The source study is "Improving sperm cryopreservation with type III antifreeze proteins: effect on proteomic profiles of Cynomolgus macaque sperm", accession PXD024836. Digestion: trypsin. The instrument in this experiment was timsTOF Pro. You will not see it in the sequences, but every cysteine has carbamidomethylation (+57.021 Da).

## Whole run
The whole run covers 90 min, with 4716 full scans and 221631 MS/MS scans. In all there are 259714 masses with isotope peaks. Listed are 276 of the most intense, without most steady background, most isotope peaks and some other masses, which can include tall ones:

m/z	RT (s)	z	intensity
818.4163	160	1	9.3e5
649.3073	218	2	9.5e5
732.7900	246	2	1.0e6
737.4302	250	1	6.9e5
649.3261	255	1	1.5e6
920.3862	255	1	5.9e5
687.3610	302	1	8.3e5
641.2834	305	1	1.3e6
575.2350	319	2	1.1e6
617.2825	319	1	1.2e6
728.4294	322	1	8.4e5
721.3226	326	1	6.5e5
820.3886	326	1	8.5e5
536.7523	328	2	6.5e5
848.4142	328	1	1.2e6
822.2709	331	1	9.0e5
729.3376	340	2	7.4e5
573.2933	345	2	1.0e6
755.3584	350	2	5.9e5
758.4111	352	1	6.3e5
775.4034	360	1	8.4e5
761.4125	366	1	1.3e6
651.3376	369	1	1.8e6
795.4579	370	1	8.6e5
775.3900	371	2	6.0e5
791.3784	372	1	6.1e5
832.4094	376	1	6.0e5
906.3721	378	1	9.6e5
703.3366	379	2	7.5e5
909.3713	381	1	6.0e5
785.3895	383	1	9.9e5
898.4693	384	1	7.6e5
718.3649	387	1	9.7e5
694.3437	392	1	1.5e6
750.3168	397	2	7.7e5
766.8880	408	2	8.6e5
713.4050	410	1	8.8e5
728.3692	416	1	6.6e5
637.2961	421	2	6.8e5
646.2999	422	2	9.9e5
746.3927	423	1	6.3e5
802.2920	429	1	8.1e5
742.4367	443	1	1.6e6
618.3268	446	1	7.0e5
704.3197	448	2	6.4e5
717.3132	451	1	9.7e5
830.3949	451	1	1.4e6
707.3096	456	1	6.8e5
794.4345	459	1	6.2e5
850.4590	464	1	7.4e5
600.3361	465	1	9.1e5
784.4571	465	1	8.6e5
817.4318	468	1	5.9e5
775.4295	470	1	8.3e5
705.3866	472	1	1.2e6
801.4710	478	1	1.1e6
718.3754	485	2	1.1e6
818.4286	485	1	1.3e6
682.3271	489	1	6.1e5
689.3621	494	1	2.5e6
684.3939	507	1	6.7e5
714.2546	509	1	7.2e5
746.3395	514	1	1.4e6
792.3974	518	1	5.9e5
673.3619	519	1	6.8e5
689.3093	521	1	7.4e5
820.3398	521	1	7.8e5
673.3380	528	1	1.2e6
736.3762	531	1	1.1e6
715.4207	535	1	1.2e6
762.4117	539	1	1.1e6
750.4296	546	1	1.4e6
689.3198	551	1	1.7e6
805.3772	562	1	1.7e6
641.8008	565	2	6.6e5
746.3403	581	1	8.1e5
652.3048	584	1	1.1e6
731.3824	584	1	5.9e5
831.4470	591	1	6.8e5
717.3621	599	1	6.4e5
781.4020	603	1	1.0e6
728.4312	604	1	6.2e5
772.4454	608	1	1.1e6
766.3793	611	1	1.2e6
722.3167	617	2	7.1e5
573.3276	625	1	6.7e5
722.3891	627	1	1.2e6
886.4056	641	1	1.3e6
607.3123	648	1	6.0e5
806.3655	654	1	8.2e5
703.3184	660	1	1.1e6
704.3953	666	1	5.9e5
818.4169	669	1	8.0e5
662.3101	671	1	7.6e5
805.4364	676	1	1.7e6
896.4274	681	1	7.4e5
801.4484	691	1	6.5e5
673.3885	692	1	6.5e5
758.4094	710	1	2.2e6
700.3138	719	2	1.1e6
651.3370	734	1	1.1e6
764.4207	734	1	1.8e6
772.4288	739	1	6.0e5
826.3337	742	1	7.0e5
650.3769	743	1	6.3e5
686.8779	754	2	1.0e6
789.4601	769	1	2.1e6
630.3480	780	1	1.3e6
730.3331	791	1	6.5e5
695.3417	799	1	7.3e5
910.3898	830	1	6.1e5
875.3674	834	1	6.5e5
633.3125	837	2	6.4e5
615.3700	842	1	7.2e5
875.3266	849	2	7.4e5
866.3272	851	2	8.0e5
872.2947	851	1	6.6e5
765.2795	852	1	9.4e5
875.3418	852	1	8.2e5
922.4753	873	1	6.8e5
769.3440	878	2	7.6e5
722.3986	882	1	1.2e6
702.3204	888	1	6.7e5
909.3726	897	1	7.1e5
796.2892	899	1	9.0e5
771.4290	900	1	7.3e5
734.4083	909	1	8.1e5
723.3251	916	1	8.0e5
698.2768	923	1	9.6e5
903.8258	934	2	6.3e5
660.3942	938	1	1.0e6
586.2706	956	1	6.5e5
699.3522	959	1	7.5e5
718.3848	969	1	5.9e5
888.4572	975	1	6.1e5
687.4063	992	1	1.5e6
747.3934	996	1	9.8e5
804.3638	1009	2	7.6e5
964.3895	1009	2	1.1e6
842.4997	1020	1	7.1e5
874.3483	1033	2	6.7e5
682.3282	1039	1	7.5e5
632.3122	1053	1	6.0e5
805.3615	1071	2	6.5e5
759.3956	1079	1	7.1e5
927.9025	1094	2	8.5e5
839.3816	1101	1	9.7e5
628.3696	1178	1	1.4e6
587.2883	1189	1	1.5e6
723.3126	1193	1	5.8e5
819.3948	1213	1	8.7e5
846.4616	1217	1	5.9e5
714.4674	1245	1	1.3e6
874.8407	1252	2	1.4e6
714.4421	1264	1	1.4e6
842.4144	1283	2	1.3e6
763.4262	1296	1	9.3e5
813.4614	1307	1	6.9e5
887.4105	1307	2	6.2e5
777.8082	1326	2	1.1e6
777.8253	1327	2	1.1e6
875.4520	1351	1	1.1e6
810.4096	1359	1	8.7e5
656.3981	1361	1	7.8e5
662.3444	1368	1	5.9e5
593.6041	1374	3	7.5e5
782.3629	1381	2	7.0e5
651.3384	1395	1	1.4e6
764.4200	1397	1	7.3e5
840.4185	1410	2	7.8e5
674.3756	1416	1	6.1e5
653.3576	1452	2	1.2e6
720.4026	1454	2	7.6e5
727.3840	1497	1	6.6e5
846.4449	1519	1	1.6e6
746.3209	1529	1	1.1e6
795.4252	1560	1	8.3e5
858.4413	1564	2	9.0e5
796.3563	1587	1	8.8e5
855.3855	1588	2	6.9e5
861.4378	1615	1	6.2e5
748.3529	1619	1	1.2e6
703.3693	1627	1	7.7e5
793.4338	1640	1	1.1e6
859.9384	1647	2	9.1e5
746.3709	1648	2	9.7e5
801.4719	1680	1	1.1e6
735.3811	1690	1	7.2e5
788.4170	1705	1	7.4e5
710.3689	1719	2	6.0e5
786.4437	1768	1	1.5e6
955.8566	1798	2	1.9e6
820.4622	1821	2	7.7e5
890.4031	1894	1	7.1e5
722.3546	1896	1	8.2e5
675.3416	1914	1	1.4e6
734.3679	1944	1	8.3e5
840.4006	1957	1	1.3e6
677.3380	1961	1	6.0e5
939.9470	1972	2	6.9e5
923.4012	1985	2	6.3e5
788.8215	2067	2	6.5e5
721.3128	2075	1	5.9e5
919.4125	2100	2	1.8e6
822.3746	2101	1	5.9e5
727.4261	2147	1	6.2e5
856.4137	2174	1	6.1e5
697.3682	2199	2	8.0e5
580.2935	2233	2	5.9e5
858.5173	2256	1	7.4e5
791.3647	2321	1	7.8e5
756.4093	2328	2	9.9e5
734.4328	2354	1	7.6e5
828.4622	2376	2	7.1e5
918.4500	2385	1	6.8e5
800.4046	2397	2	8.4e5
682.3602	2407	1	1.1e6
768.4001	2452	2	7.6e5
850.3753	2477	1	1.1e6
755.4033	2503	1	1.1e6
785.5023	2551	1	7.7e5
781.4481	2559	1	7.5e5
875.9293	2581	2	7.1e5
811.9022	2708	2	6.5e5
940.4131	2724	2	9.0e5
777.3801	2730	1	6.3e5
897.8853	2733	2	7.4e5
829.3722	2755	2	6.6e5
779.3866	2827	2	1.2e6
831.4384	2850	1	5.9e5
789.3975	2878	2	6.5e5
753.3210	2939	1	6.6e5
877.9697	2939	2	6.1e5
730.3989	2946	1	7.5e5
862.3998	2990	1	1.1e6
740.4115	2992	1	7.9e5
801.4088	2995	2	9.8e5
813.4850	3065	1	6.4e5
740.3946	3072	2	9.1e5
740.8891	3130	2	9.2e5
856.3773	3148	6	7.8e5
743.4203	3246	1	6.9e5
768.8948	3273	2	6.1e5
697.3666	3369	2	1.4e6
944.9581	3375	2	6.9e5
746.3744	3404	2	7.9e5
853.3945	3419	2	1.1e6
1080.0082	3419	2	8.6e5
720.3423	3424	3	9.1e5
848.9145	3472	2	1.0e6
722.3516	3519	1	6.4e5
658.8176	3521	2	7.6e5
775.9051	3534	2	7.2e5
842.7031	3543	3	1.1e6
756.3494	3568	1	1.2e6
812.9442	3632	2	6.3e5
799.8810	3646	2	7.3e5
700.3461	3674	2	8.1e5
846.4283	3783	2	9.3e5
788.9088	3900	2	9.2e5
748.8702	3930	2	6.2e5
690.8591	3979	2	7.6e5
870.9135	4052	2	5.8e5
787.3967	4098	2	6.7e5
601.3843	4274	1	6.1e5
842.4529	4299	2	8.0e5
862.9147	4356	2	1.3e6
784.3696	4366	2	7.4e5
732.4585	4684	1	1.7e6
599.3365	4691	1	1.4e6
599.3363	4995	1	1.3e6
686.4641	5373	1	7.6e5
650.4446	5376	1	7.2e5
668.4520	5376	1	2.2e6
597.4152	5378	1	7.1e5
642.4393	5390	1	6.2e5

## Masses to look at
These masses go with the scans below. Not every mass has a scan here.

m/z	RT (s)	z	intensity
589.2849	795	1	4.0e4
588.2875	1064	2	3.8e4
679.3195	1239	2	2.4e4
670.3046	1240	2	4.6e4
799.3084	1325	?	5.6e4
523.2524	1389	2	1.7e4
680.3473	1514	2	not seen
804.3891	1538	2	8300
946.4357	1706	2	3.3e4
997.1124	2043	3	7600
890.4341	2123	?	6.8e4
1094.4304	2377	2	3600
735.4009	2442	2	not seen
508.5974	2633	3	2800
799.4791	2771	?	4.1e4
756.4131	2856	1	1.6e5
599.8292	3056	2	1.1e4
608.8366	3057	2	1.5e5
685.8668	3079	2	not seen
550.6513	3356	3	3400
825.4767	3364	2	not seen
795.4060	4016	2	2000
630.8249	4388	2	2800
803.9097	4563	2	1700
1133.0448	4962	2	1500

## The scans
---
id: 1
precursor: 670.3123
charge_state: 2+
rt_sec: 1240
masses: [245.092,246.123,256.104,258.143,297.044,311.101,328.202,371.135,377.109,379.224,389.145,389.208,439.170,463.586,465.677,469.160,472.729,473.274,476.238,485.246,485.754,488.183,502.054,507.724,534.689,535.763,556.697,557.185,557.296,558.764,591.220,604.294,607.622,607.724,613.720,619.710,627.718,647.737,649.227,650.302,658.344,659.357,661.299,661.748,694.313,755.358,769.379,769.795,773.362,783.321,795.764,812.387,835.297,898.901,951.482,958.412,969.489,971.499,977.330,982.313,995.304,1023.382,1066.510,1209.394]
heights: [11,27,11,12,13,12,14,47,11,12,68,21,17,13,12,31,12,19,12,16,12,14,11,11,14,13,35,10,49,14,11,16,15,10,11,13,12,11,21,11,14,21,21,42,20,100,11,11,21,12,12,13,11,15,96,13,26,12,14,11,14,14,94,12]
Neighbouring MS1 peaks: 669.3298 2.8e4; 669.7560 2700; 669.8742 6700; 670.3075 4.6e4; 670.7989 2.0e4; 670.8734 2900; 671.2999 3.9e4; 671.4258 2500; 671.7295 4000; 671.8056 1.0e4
Explained peaks: a2 at 246.12 | b2-H2O at 256.10 | b3-H2O at 371.14 | b3 at 389.15 | y9 2+ at 476.24 | y5 at 557.30 | y6 at 658.34 | precursor-H2O 2+ at 661.30 | y7 at 755.36 | b7 at 783.32 | y9 at 951.48 | y10 at 1066.51
Candidate: CLDPVD[Dehydrated]TPSPTR, 0.35

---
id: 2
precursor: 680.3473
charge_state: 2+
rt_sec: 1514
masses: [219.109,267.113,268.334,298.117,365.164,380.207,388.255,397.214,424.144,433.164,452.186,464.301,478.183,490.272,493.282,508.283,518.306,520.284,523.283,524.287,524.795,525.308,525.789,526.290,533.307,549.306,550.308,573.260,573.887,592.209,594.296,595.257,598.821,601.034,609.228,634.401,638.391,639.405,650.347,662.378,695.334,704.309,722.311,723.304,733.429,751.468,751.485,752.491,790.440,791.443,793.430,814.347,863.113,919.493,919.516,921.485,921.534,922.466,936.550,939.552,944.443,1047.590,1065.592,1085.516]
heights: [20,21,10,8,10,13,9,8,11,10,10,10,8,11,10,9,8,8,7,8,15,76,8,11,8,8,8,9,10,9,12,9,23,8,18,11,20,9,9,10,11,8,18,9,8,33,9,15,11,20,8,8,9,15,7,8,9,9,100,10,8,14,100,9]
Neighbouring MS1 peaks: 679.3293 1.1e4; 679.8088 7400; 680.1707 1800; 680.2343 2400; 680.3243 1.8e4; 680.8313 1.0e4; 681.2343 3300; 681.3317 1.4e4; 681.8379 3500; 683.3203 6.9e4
Explained peaks: a2 at 267.11 | y3 at 388.26 | b3 at 424.14 | y4-NH3 at 508.28 | y9-H2O 2+ at 524.29 | y9-NH3 2+ at 524.80 | y4 at 525.31 | y9 2+ at 533.31 | b5-NH3 at 592.21 | y10 2+ at 598.82 | b5 at 609.23 | y5 at 638.39 | b6-H2O at 704.31 | b6 at 722.31 | y6 at 751.49 | y8-NH3 at 919.52 | y8 at 936.55 | y9-H2O at 1047.59 | y9 at 1065.59 | b9 at 1085.52
Candidate: YMEGQILHLQK, 0.99

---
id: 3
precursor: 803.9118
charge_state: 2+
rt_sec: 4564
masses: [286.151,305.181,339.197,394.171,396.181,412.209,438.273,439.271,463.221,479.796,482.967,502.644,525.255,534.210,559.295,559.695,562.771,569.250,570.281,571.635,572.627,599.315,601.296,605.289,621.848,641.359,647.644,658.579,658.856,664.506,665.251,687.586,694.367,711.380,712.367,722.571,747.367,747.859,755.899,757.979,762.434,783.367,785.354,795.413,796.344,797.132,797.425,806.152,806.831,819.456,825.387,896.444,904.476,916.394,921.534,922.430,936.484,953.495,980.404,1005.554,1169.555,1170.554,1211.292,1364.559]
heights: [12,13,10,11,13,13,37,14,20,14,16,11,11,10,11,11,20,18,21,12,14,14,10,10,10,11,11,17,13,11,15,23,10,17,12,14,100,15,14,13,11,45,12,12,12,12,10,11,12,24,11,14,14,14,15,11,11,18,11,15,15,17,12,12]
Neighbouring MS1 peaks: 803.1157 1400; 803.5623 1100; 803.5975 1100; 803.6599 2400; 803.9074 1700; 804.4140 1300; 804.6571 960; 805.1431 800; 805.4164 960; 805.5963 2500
Explained peaks: b4 at 339.20 | y3 at 394.17 | b5 at 438.27 | b7 at 711.38 | y13 2+ at 747.37 | y6 at 783.37 | precursor-NH3 2+ at 795.41 | y7 at 896.44 | b9 at 953.50 | y9 at 1169.56 | y9 M+1 at 1170.55
Candidate: LPAGVSWLEFICSK, 0.99

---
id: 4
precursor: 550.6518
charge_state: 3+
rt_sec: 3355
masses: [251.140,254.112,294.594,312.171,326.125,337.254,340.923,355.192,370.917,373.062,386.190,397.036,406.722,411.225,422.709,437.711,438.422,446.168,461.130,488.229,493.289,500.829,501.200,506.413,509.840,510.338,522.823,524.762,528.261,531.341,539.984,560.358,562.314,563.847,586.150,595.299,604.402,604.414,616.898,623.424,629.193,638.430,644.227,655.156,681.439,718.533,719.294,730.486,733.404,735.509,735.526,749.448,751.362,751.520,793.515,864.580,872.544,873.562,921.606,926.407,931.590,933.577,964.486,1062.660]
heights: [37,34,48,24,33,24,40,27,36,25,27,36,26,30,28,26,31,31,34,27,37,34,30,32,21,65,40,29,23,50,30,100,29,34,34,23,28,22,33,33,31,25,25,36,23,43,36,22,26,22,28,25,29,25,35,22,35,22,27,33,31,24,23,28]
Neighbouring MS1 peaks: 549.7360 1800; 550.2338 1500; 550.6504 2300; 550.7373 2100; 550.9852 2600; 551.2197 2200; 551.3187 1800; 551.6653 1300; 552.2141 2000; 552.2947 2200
Explained peaks: none made
Candidate: no reliable match

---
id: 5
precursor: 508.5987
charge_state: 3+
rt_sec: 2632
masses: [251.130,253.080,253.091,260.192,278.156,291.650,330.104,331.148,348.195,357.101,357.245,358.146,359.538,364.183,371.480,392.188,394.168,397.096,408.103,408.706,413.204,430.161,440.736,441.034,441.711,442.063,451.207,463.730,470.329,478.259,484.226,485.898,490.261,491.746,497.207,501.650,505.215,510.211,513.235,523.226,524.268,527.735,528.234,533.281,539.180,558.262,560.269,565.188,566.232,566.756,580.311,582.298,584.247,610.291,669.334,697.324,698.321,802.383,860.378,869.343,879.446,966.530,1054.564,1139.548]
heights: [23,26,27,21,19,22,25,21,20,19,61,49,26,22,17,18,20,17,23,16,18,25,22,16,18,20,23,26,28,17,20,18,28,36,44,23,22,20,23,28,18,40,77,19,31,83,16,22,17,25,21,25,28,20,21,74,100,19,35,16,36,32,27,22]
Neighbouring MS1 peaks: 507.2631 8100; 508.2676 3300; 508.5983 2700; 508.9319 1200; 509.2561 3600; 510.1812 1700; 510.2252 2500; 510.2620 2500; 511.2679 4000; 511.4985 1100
Explained peaks: y2 at 260.19 | y3 at 357.25 | b3 at 358.15 | y4 at 470.33 | b9 2+ at 527.74 | b5 at 558.26 | b7 at 802.38 | y8 at 966.53
Candidate: GHYISPFHDIPLK, 0.98

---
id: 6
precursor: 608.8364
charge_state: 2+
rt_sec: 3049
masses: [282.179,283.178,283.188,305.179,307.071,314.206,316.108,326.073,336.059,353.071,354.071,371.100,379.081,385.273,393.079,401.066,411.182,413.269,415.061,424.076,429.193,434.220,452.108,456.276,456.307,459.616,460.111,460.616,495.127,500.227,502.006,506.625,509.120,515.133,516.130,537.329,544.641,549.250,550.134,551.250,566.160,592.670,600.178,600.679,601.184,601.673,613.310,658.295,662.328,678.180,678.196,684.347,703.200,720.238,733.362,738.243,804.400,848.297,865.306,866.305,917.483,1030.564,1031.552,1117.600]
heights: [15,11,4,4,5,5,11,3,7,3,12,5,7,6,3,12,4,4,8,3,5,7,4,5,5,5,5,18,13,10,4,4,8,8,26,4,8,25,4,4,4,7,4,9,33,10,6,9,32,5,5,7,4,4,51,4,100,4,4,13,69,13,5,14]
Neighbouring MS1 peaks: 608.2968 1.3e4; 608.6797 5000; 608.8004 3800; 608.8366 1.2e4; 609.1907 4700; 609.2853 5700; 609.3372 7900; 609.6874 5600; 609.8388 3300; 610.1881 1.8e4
Explained peaks: b3-H2O at 282.18 | y3 at 305.18 | int. SIL at 314.21 | int. DEA at 316.11 | a4 at 385.27 | b4 at 413.27 | int. AIDE at 429.19 | y4 at 434.22 | b6-H2O at 537.33 | y5 at 549.25 | y6 at 662.33 | y7 at 733.36 | y8 at 804.40 | y9 at 917.48 | y10 at 1030.56 | y11 at 1117.60
Candidate: VSILAAIDEASK, 0.99

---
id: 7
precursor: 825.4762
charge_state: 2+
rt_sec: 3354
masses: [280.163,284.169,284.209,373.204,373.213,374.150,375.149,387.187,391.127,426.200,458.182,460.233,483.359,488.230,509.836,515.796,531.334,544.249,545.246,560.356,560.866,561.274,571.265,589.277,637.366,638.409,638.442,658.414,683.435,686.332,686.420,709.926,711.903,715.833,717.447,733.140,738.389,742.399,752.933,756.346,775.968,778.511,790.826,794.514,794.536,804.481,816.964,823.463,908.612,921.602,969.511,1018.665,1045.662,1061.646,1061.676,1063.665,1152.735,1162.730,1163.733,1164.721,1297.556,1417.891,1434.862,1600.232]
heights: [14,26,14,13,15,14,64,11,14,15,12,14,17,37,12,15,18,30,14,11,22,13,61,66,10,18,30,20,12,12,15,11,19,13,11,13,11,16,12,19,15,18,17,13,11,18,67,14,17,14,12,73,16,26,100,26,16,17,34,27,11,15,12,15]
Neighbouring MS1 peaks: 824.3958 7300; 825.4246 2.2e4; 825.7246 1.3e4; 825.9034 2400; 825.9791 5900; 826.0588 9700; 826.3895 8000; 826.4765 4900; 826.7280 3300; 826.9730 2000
Explained peaks: y2 at 284.17 | int. TGLT at 373.20 | b4 at 375.15 | int. DTGL at 387.19 | b5 at 488.23 | y9 2+ at 531.33 | b6-H2O at 571.27 | b6 at 589.28 | y11 2+ at 638.41 | y12-NH3 2+ at 658.41 | b7 at 686.33 | y13 2+ at 717.45 | y6 at 794.51 | precursor-NH3 2+ at 816.96 | b10 at 969.51 | y9 at 1061.68 | y10 at 1162.73
Candidate: TDTGLTPGLLK[Carbamyl]ILHK, 0.85

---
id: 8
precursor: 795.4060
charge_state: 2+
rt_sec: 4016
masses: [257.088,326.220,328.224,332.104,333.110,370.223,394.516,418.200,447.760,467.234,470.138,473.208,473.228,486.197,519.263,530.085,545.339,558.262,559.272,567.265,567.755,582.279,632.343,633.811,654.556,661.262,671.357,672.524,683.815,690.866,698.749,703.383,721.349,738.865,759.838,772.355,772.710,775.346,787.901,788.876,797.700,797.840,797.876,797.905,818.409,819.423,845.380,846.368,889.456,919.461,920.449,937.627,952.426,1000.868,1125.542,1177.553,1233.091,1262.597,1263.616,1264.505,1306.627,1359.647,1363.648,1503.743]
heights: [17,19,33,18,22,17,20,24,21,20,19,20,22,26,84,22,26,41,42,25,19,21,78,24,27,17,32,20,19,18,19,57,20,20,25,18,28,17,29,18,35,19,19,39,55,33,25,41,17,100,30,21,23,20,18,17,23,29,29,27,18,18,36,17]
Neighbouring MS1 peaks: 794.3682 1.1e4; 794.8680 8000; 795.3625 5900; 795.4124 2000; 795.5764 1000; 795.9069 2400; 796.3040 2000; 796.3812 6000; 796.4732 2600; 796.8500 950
Explained peaks: b3 at 328.22 | int. TDD at 332.10 | y4 at 519.26 | b5 at 558.26 | y5 at 632.34 | b6 at 671.36 | y6 at 703.38 | y13 2+ at 738.87 | y7 at 818.41 | y8 at 919.46 | y11 at 1262.60 | y12 at 1363.65
Candidate: LITDDLTDAIICAR, 0.99

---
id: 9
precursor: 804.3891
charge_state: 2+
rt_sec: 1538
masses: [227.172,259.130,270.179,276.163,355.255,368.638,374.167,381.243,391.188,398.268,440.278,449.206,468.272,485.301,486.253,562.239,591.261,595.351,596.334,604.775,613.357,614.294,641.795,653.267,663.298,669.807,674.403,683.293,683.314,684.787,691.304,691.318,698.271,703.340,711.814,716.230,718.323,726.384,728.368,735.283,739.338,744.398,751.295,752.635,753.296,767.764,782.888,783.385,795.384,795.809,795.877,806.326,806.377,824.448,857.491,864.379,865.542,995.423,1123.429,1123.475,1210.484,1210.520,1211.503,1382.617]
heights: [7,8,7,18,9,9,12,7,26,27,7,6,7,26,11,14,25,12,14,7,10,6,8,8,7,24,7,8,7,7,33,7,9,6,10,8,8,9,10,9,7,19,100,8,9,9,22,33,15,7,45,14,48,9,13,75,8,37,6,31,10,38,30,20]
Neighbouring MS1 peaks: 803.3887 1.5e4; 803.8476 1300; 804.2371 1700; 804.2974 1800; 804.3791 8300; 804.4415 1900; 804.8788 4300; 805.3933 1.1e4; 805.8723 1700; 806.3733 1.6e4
Explained peaks: b2 at 227.17 | y2 at 276.16 | y3-NH3 at 374.17 | b3-NH3 at 381.24 | y3 at 391.19 | b3 at 398.27 | b4-NH3 at 468.27 | b4 at 485.30 | y9 2+ at 562.24 | y5 at 591.26 | b5-H2O at 595.35 | b5-NH3 at 596.33 | b5 at 613.36 | y11 2+ at 691.32 | b6-H2O at 726.38 | y12-NH3 2+ at 739.34 | b6 at 744.40 | y6 at 751.30 | precursor-H2O 2+ at 795.38 | precursor-NH3 2+ at 795.88 | b7 at 857.49 | y7 at 864.38 | y8 at 995.42 | y9 at 1123.48 | y10 at 1210.52
Candidate: IIK[Carbamyl]SQMICAEDTR, 0.85

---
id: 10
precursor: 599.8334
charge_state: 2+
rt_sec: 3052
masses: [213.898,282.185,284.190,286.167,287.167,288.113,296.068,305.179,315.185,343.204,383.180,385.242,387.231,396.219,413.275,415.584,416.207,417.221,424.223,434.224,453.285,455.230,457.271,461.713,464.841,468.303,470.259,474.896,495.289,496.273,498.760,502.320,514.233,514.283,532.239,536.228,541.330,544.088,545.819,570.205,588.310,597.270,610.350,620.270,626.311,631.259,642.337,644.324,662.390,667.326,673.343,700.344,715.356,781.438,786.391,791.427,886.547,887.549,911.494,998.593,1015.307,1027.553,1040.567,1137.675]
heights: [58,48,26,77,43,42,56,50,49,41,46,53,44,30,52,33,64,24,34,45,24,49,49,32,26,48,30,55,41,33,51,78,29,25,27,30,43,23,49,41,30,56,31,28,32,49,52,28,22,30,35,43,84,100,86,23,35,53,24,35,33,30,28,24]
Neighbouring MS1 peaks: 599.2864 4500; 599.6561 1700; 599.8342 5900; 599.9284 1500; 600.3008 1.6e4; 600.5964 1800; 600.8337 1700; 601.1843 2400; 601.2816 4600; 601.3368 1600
Explained peaks: b3-H2O at 282.19 | y3-H2O at 287.17 | y3 at 305.18 | b4 at 413.28 | y4-H2O at 416.21 | y4 at 434.22 | y6-H2O at 626.31 | y6 at 644.32 | y7 at 715.36 | y8 at 786.39
Candidate: VSILAAID[Dehydrated]EASK, 0.25; VSILAAIDE[Dehydrated]ASK, 0.10; VSILAAIDEAS[Dehydrated]K, 0.05
The peaks do not settle the modification site.

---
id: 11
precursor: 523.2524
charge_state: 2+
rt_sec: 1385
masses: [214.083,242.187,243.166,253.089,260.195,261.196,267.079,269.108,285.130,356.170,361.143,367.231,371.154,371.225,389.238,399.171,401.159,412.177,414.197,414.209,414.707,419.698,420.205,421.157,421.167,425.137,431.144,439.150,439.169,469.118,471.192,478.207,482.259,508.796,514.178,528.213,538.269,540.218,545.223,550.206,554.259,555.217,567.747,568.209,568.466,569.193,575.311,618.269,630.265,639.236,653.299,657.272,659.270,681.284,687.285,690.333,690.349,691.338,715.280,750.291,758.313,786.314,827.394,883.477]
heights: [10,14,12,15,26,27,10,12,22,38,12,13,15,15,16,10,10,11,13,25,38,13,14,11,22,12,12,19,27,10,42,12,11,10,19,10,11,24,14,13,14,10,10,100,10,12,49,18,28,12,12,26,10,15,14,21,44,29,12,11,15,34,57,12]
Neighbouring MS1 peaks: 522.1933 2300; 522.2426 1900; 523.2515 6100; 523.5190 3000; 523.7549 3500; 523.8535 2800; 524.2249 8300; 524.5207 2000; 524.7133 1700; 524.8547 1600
Explained peaks: y2-H2O at 242.19 | y2-NH3 at 243.17 | y2 at 260.20 | b3 at 356.17 | y3-H2O at 371.23 | y3 at 389.24 | y6 2+ at 414.21 | int. HDW at 439.17 | b4 at 471.19 | int. HDWE at 568.21 | y4 at 575.31 | b5 at 657.27 | y5 at 690.35 | b6 at 786.31 | y6 at 827.39
Candidate: AFHDWELK, 0.98

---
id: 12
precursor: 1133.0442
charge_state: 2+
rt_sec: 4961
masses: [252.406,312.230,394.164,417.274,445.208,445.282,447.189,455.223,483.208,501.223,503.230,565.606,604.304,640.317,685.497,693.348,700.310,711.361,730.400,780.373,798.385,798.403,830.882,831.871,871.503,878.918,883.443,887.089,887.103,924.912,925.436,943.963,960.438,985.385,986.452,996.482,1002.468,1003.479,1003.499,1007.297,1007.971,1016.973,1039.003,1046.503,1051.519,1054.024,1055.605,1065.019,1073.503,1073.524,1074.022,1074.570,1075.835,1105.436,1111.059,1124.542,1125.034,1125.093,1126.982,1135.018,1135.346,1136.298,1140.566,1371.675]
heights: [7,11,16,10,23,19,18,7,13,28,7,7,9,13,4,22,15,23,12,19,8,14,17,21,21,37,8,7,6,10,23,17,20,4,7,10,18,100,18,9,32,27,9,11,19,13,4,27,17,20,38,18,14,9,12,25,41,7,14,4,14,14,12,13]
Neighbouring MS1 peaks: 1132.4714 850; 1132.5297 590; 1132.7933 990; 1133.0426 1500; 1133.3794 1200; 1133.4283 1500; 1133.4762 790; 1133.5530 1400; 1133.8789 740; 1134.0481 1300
Explained peaks: y4 at 417.27 | b6-H2O at 483.21 | b6 at 501.22 | b8-H2O at 693.35 | b8 at 711.36 | b9-H2O at 780.37 | b9 at 798.40 | b17 2+ at 924.91 | b18 2+ at 960.44 | b11 at 996.48 | y18 2+ at 1003.50 | b19-H2O 2+ at 1007.97 | b19 2+ at 1016.97 | y19 2+ at 1054.02 | b20 2+ at 1073.52 | b20 2+ M+1 at 1074.02 | precursor-NH3 2+ at 1124.54 | precursor-NH3 2+ M+1 at 1125.03 | y9 at 1140.57
Candidate: ASTPGSPLSPTEYEHFFALLT, 0.99

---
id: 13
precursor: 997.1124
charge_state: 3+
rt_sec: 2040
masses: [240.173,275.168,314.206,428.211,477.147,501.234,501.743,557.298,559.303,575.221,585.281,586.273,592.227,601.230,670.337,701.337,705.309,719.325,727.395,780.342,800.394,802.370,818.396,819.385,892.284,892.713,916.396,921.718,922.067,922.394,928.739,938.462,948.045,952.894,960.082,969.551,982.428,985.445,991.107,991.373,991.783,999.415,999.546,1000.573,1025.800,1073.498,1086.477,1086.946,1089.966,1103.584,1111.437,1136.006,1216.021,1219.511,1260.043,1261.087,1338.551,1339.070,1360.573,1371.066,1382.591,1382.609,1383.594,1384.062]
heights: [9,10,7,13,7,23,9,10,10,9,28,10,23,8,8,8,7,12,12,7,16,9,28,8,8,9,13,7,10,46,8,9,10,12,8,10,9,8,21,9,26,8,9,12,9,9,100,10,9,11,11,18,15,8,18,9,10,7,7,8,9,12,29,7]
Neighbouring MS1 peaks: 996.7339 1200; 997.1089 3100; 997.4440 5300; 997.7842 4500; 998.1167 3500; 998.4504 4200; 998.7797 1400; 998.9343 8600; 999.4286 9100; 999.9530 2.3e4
Explained peaks: b3 at 314.21 | y9 2+ at 501.23 | y5 at 557.30 | b6 at 559.30 | y11 2+ at 585.28 | b7 at 719.33 | y14 2+ at 780.34 | b8-H2O at 800.39 | b8 at 818.40 | y25 3+ at 892.71 | y17 2+ at 952.89 | precursor-H2O 3+ at 991.11 | y20 2+ at 1086.48 | y21 2+ at 1136.01 | y22 2+ at 1216.02 | y13-NH3 at 1382.61
Candidate: ILSGTSCVPLGQCGCTEPAGSYHPVGER, 0.90

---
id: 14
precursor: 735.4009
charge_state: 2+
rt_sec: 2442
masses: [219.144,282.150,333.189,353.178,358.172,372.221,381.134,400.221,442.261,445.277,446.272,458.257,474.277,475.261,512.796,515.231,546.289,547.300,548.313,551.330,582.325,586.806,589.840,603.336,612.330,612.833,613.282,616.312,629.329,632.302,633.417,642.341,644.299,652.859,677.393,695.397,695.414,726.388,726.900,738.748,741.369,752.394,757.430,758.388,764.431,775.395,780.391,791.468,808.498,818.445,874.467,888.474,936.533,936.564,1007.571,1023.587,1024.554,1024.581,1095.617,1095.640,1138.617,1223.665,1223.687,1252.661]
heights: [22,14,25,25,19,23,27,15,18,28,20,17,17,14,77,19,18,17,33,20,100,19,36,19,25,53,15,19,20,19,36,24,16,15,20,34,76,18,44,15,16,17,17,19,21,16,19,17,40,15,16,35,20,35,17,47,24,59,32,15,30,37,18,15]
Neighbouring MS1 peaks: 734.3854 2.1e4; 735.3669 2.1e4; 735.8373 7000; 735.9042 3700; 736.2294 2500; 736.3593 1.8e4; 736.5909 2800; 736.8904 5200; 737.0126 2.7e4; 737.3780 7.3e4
Explained peaks: a2 at 219.14 | b3-H2O at 358.17 | int. SQLL at 442.26 | y4 at 445.28 | y5 at 582.33 | y11-H2O 2+ at 603.34 | y11 2+ at 612.33 | b6-H2O at 644.30 | y12-H2O 2+ at 652.86 | y6 at 695.41 | b7 at 775.40 | y7-NH3 at 791.47 | y7 at 808.50 | b8 at 888.47 | y8 at 936.56 | y9 at 1023.59 | y9 M+1 at 1024.58 | b10 at 1138.62 | y11 at 1223.67 | b11 at 1252.66
Candidate: FVEASQLLHLNAK, 0.99

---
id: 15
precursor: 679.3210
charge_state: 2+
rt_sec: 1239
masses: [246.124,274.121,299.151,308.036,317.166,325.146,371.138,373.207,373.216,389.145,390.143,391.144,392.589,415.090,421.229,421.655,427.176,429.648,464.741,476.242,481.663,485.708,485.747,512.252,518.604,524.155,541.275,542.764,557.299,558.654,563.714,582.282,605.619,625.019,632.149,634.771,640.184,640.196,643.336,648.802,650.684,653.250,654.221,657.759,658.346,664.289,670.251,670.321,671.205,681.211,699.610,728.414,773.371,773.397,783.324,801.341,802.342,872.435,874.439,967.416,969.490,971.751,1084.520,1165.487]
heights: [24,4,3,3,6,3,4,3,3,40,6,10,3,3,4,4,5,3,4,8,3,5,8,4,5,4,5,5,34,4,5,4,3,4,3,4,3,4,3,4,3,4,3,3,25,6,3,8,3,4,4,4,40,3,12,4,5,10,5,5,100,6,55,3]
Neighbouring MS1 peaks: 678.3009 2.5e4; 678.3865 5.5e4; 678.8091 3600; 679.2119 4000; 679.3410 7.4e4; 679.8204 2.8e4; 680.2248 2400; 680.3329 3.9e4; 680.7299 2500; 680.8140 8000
Explained peaks: a2 at 246.12 | b2 at 274.12 | b3-H2O at 371.14 | y3 at 373.22 | b3 at 389.15 | int. DPVD at 427.18 | y9-H2O 2+ at 476.24 | y10 2+ at 542.76 | y5 at 557.30 | y6 at 658.35 | y7 at 773.37 | b7-H2O at 783.32 | b7 at 801.34 | y8 at 872.44 | b9-H2O at 967.42 | y9 at 969.49 | y10 at 1084.52
Candidate: CLDPVDTPSPTR, 0.99

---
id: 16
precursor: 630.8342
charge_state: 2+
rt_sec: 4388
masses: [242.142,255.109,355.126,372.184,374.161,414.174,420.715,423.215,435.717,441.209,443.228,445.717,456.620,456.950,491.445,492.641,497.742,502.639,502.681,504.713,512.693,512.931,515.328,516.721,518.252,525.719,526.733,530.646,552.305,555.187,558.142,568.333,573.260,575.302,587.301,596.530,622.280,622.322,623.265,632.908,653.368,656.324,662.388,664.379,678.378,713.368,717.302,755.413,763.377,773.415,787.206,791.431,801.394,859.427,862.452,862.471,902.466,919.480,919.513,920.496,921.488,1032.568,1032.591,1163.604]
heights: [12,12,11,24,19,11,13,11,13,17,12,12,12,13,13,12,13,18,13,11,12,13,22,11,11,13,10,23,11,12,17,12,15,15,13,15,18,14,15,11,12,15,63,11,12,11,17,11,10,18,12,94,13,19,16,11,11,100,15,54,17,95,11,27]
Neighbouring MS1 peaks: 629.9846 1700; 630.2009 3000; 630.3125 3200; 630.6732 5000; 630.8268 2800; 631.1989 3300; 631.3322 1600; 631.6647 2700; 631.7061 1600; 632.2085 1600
Explained peaks: y4 at 515.33 | int. LQEF at 518.25 | precursor-NH3 2+ at 622.32 | y5 at 662.39 | y6-H2O at 773.42 | y6 at 791.43 | b7 at 859.43 | y7-NH3 at 902.47 | y7 at 919.51 | y8 at 1032.59 | y9 at 1163.60
Candidate: PMLQEFIINR, 0.99

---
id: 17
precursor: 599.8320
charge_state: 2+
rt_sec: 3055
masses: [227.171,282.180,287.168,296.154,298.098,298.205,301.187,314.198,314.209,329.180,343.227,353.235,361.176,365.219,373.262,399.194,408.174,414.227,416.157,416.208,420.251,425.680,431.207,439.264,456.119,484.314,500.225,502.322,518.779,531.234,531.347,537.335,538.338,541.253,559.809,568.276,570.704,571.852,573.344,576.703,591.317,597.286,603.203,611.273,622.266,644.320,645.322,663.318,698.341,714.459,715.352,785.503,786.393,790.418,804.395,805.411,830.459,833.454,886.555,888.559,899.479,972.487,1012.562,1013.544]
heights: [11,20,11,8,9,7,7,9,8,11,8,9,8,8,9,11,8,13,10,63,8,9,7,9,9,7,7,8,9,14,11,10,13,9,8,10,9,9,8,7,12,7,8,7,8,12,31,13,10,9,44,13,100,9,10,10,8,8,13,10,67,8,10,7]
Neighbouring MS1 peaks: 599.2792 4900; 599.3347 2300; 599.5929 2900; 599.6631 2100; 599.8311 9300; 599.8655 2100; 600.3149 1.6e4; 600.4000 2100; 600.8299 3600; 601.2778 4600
Relative to scan 6, this peptide measures about 18.01 Da lighter. Moved by the same mass: that scan's y3 to 287.17, y4 to 416.21, y5 to 531.23, y6 to 644.32, y7 to 715.35.
Explained peaks: int. IL at 227.17 | b3-H2O at 282.18 | y3 at 287.17 | y4-NH3 at 399.19 | y4 at 416.21 | b5 at 484.31 | y5 at 531.23 | b6-H2O at 537.34 | precursor-NH3 2+ at 591.32 | y6 at 644.32 | y7-NH3 at 698.34 | y7 at 715.35 | y8 at 786.39 | y9 at 899.48 | y10 at 1012.56
Candidate: VSILAAIDEAS[Dehydrated]K, 0.70; VSILAAIDE[Dehydrated]ASK, 0.10
The peaks do not settle the modification site.

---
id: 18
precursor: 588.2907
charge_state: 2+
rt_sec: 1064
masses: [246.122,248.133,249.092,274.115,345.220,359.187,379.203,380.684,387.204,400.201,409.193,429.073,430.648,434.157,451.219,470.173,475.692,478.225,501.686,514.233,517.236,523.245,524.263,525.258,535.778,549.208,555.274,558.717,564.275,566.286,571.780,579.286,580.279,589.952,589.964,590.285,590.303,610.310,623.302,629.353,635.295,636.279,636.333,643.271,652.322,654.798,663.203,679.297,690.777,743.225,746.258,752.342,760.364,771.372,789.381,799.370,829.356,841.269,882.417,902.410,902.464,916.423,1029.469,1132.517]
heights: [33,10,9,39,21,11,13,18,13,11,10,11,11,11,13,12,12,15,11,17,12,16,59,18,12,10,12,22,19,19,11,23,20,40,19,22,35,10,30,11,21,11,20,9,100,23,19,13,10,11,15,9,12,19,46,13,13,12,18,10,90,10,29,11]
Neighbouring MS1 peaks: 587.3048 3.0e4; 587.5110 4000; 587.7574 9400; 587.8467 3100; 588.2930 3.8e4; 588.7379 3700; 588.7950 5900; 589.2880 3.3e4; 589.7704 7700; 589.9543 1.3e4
Explained peaks: a2 at 246.12 | y3-H2O at 359.19 | b3 at 387.20 | b6 2+ at 400.20 | b4 at 524.26 | precursor-H2O 2+ at 579.29 | b5-NH3 at 635.30 | b5 at 652.32 | y6-H2O at 771.37 | y6 at 789.38 | b7-H2O at 882.42 | y7 at 902.46 | b8 at 1029.47
Candidate: CLLHQFTEK, 0.99

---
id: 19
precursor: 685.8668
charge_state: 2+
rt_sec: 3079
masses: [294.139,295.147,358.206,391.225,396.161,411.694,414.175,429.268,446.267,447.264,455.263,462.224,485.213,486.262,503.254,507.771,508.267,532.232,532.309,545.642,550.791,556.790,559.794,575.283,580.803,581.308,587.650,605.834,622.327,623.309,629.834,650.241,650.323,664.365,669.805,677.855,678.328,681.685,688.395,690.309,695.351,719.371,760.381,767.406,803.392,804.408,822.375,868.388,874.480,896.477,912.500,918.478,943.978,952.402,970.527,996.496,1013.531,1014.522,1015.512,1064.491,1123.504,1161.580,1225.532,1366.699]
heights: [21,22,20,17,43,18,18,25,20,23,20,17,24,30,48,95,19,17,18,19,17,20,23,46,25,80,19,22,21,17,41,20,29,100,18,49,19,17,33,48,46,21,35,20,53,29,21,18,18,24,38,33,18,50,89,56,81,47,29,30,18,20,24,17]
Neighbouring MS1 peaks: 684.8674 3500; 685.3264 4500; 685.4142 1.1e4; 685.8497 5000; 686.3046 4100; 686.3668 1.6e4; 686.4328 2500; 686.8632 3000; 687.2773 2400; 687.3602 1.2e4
Explained peaks: b3 at 358.21 | b4 at 455.26 | y4 at 575.28 | y9 2+ at 580.80 | y5 at 690.31 | y6 at 803.39 | y8-NH3 at 996.50 | y8 at 1013.53
Candidate: LPFPIIDDK[Carbamyl]NR, 0.90

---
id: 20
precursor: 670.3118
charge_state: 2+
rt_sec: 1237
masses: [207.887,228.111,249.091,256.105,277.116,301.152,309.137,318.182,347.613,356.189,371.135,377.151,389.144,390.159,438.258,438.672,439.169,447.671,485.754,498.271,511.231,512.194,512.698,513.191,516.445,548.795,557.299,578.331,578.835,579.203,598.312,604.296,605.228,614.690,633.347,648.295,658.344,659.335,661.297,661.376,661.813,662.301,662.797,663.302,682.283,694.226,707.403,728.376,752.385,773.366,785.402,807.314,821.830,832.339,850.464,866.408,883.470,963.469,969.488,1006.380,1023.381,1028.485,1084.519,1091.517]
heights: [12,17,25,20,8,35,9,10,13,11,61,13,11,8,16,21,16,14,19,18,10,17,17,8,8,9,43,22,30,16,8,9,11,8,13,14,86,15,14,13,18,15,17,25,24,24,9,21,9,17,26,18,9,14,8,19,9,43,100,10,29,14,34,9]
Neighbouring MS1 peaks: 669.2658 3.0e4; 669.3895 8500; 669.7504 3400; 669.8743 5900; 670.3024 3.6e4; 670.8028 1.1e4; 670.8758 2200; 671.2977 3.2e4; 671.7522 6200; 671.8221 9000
Explained peaks: none made
Candidate: unassigned

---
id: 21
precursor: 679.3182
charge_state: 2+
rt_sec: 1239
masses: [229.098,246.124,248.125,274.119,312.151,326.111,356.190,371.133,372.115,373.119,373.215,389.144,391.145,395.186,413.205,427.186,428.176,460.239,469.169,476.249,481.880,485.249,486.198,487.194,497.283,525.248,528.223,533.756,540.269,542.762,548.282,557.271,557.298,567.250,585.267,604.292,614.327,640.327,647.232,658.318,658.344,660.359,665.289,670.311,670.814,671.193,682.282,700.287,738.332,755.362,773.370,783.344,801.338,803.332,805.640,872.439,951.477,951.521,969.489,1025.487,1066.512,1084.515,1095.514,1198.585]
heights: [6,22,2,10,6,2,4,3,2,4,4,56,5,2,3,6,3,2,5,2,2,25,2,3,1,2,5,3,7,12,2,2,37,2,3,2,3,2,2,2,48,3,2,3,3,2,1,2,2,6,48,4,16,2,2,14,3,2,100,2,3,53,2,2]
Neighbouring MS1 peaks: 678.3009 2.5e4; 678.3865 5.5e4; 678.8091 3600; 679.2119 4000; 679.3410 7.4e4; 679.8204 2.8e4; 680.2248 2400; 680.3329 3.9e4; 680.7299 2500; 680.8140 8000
Same precursor as scan 15 and at about the same time. Shared peaks include scan 15's y3, y5, y6, y7, y8, y9, y10 and y10 2+.
Explained peaks: a2 at 246.12 | b2 at 274.12 | int. DPV at 312.15 | y3-NH3 at 356.19 | b3-H2O at 371.13 | y3 at 373.22 | b3 at 389.14 | y9 2+ at 485.25 | b4 at 486.20 | y10-H2O 2+ at 533.76 | y5-NH3 at 540.27 | y10 2+ at 542.76 | a5 at 557.27 | y5 at 557.30 | b5-H2O at 567.25 | b5 at 585.27 | y6 at 658.34 | precursor-H2O 2+ at 670.31 | precursor-H2O 2+ M+1 at 670.81 | b6-H2O at 682.28 | b6 at 700.29 | y7-H2O at 755.36 | y7 at 773.37 | b7 at 801.34 | y8 at 872.44 | y9-H2O at 951.48 | y9 at 969.49 | y10-H2O at 1066.51 | y10 at 1084.52
Candidate: CLDPVDTPSPTR, 0.99

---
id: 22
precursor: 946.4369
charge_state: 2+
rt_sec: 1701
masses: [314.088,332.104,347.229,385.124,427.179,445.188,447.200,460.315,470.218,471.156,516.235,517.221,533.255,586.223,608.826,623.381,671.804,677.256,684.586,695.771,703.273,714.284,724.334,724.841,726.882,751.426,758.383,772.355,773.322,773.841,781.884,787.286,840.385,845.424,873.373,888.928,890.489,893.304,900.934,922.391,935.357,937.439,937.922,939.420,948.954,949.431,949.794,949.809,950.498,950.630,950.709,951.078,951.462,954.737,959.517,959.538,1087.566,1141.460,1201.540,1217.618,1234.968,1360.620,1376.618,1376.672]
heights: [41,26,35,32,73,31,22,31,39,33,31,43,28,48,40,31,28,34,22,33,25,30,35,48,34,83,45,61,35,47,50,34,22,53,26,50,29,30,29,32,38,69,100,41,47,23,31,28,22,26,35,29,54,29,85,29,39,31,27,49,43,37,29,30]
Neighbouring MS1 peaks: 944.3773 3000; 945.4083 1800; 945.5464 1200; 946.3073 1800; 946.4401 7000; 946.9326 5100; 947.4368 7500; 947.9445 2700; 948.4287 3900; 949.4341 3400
Explained peaks: b3 at 332.10 | y3 at 347.23 | b4-H2O at 427.18 | b4 at 445.19 | y4 at 460.32 | b5 at 516.24 | y10 2+ at 608.83 | y5 at 623.38 | y6 at 751.43 | b13 2+ at 773.32 | b7-H2O at 787.29 | y14 2+ at 845.42 | y15 2+ at 888.93 | precursor-H2O 2+ at 937.44 | precursor-NH3 2+ at 937.92 | y8 at 959.54 | b10 at 1141.46 | y11 at 1376.67
Candidate: DSELACEQAHQYLVTK, 0.99

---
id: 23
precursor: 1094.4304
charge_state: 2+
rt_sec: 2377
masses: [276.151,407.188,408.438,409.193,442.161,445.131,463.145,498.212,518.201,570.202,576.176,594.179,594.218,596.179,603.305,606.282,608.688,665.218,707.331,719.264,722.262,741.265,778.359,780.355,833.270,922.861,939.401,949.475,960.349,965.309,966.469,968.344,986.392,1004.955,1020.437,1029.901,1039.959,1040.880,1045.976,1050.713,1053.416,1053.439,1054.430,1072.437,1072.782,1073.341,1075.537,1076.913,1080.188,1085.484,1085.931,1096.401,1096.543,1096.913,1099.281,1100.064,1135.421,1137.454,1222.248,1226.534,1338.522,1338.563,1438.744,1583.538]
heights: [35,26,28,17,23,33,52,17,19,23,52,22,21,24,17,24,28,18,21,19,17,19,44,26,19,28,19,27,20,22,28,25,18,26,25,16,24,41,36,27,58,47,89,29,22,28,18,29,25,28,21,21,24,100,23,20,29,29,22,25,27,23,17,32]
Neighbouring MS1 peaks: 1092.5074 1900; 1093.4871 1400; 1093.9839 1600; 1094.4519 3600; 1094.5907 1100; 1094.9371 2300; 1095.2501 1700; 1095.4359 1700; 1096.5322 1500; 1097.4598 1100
Explained peaks: y2 at 276.15 | y3 at 407.19 | b4-H2O at 445.13 | b4 at 463.15 | y9-H2O 2+ at 518.20 | b5-H2O at 576.18 | b5 at 594.18 | y5 at 606.28 | y6 at 707.33 | y7 at 778.36 | b7-NH3 at 833.27 | b8 at 965.31 | y9 at 1053.44 | precursor-NH3 2+ at 1085.93 | b10 at 1135.42 | y12 at 1338.56
Candidate: MSEDMQQDAVDCATQAMEK, 0.99

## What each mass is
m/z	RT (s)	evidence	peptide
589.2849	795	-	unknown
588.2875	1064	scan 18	CLLHQFTEK
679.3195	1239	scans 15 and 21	CLDPVDTPSPTR
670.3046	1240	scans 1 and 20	CLDPVD[Dehydrated]TPSPTR (only a guess)
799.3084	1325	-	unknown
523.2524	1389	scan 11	AFHDWELK
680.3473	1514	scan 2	YMEGQILHLQK
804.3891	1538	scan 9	IIK[Carbamyl]SQMICAEDTR
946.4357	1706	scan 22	DSELACEQAHQYLVTK
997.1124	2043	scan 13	ILSGTSCVPLGQCGCTEPAGSYHPVGER
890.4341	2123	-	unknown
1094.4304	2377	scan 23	MSEDMQQDAVDCATQAMEK
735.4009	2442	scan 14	FVEASQLLHLNAK
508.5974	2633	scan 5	GHYISPFHDIPLK
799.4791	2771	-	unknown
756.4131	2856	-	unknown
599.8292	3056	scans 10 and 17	VSILAAIDEAS[Dehydrated]K (site uncertain)
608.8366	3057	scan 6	VSILAAIDEASK
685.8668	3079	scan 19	LPFPIIDDK[Carbamyl]NR
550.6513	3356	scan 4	unknown
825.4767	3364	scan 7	TDTGLTPGLLK[Carbamyl]ILHK
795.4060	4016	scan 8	LITDDLTDAIICAR
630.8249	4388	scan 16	PMLQEFIINR
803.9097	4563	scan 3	LPAGVSWLEFICSK
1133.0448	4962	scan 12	ASTPGSPLSPTEYEHFFALLT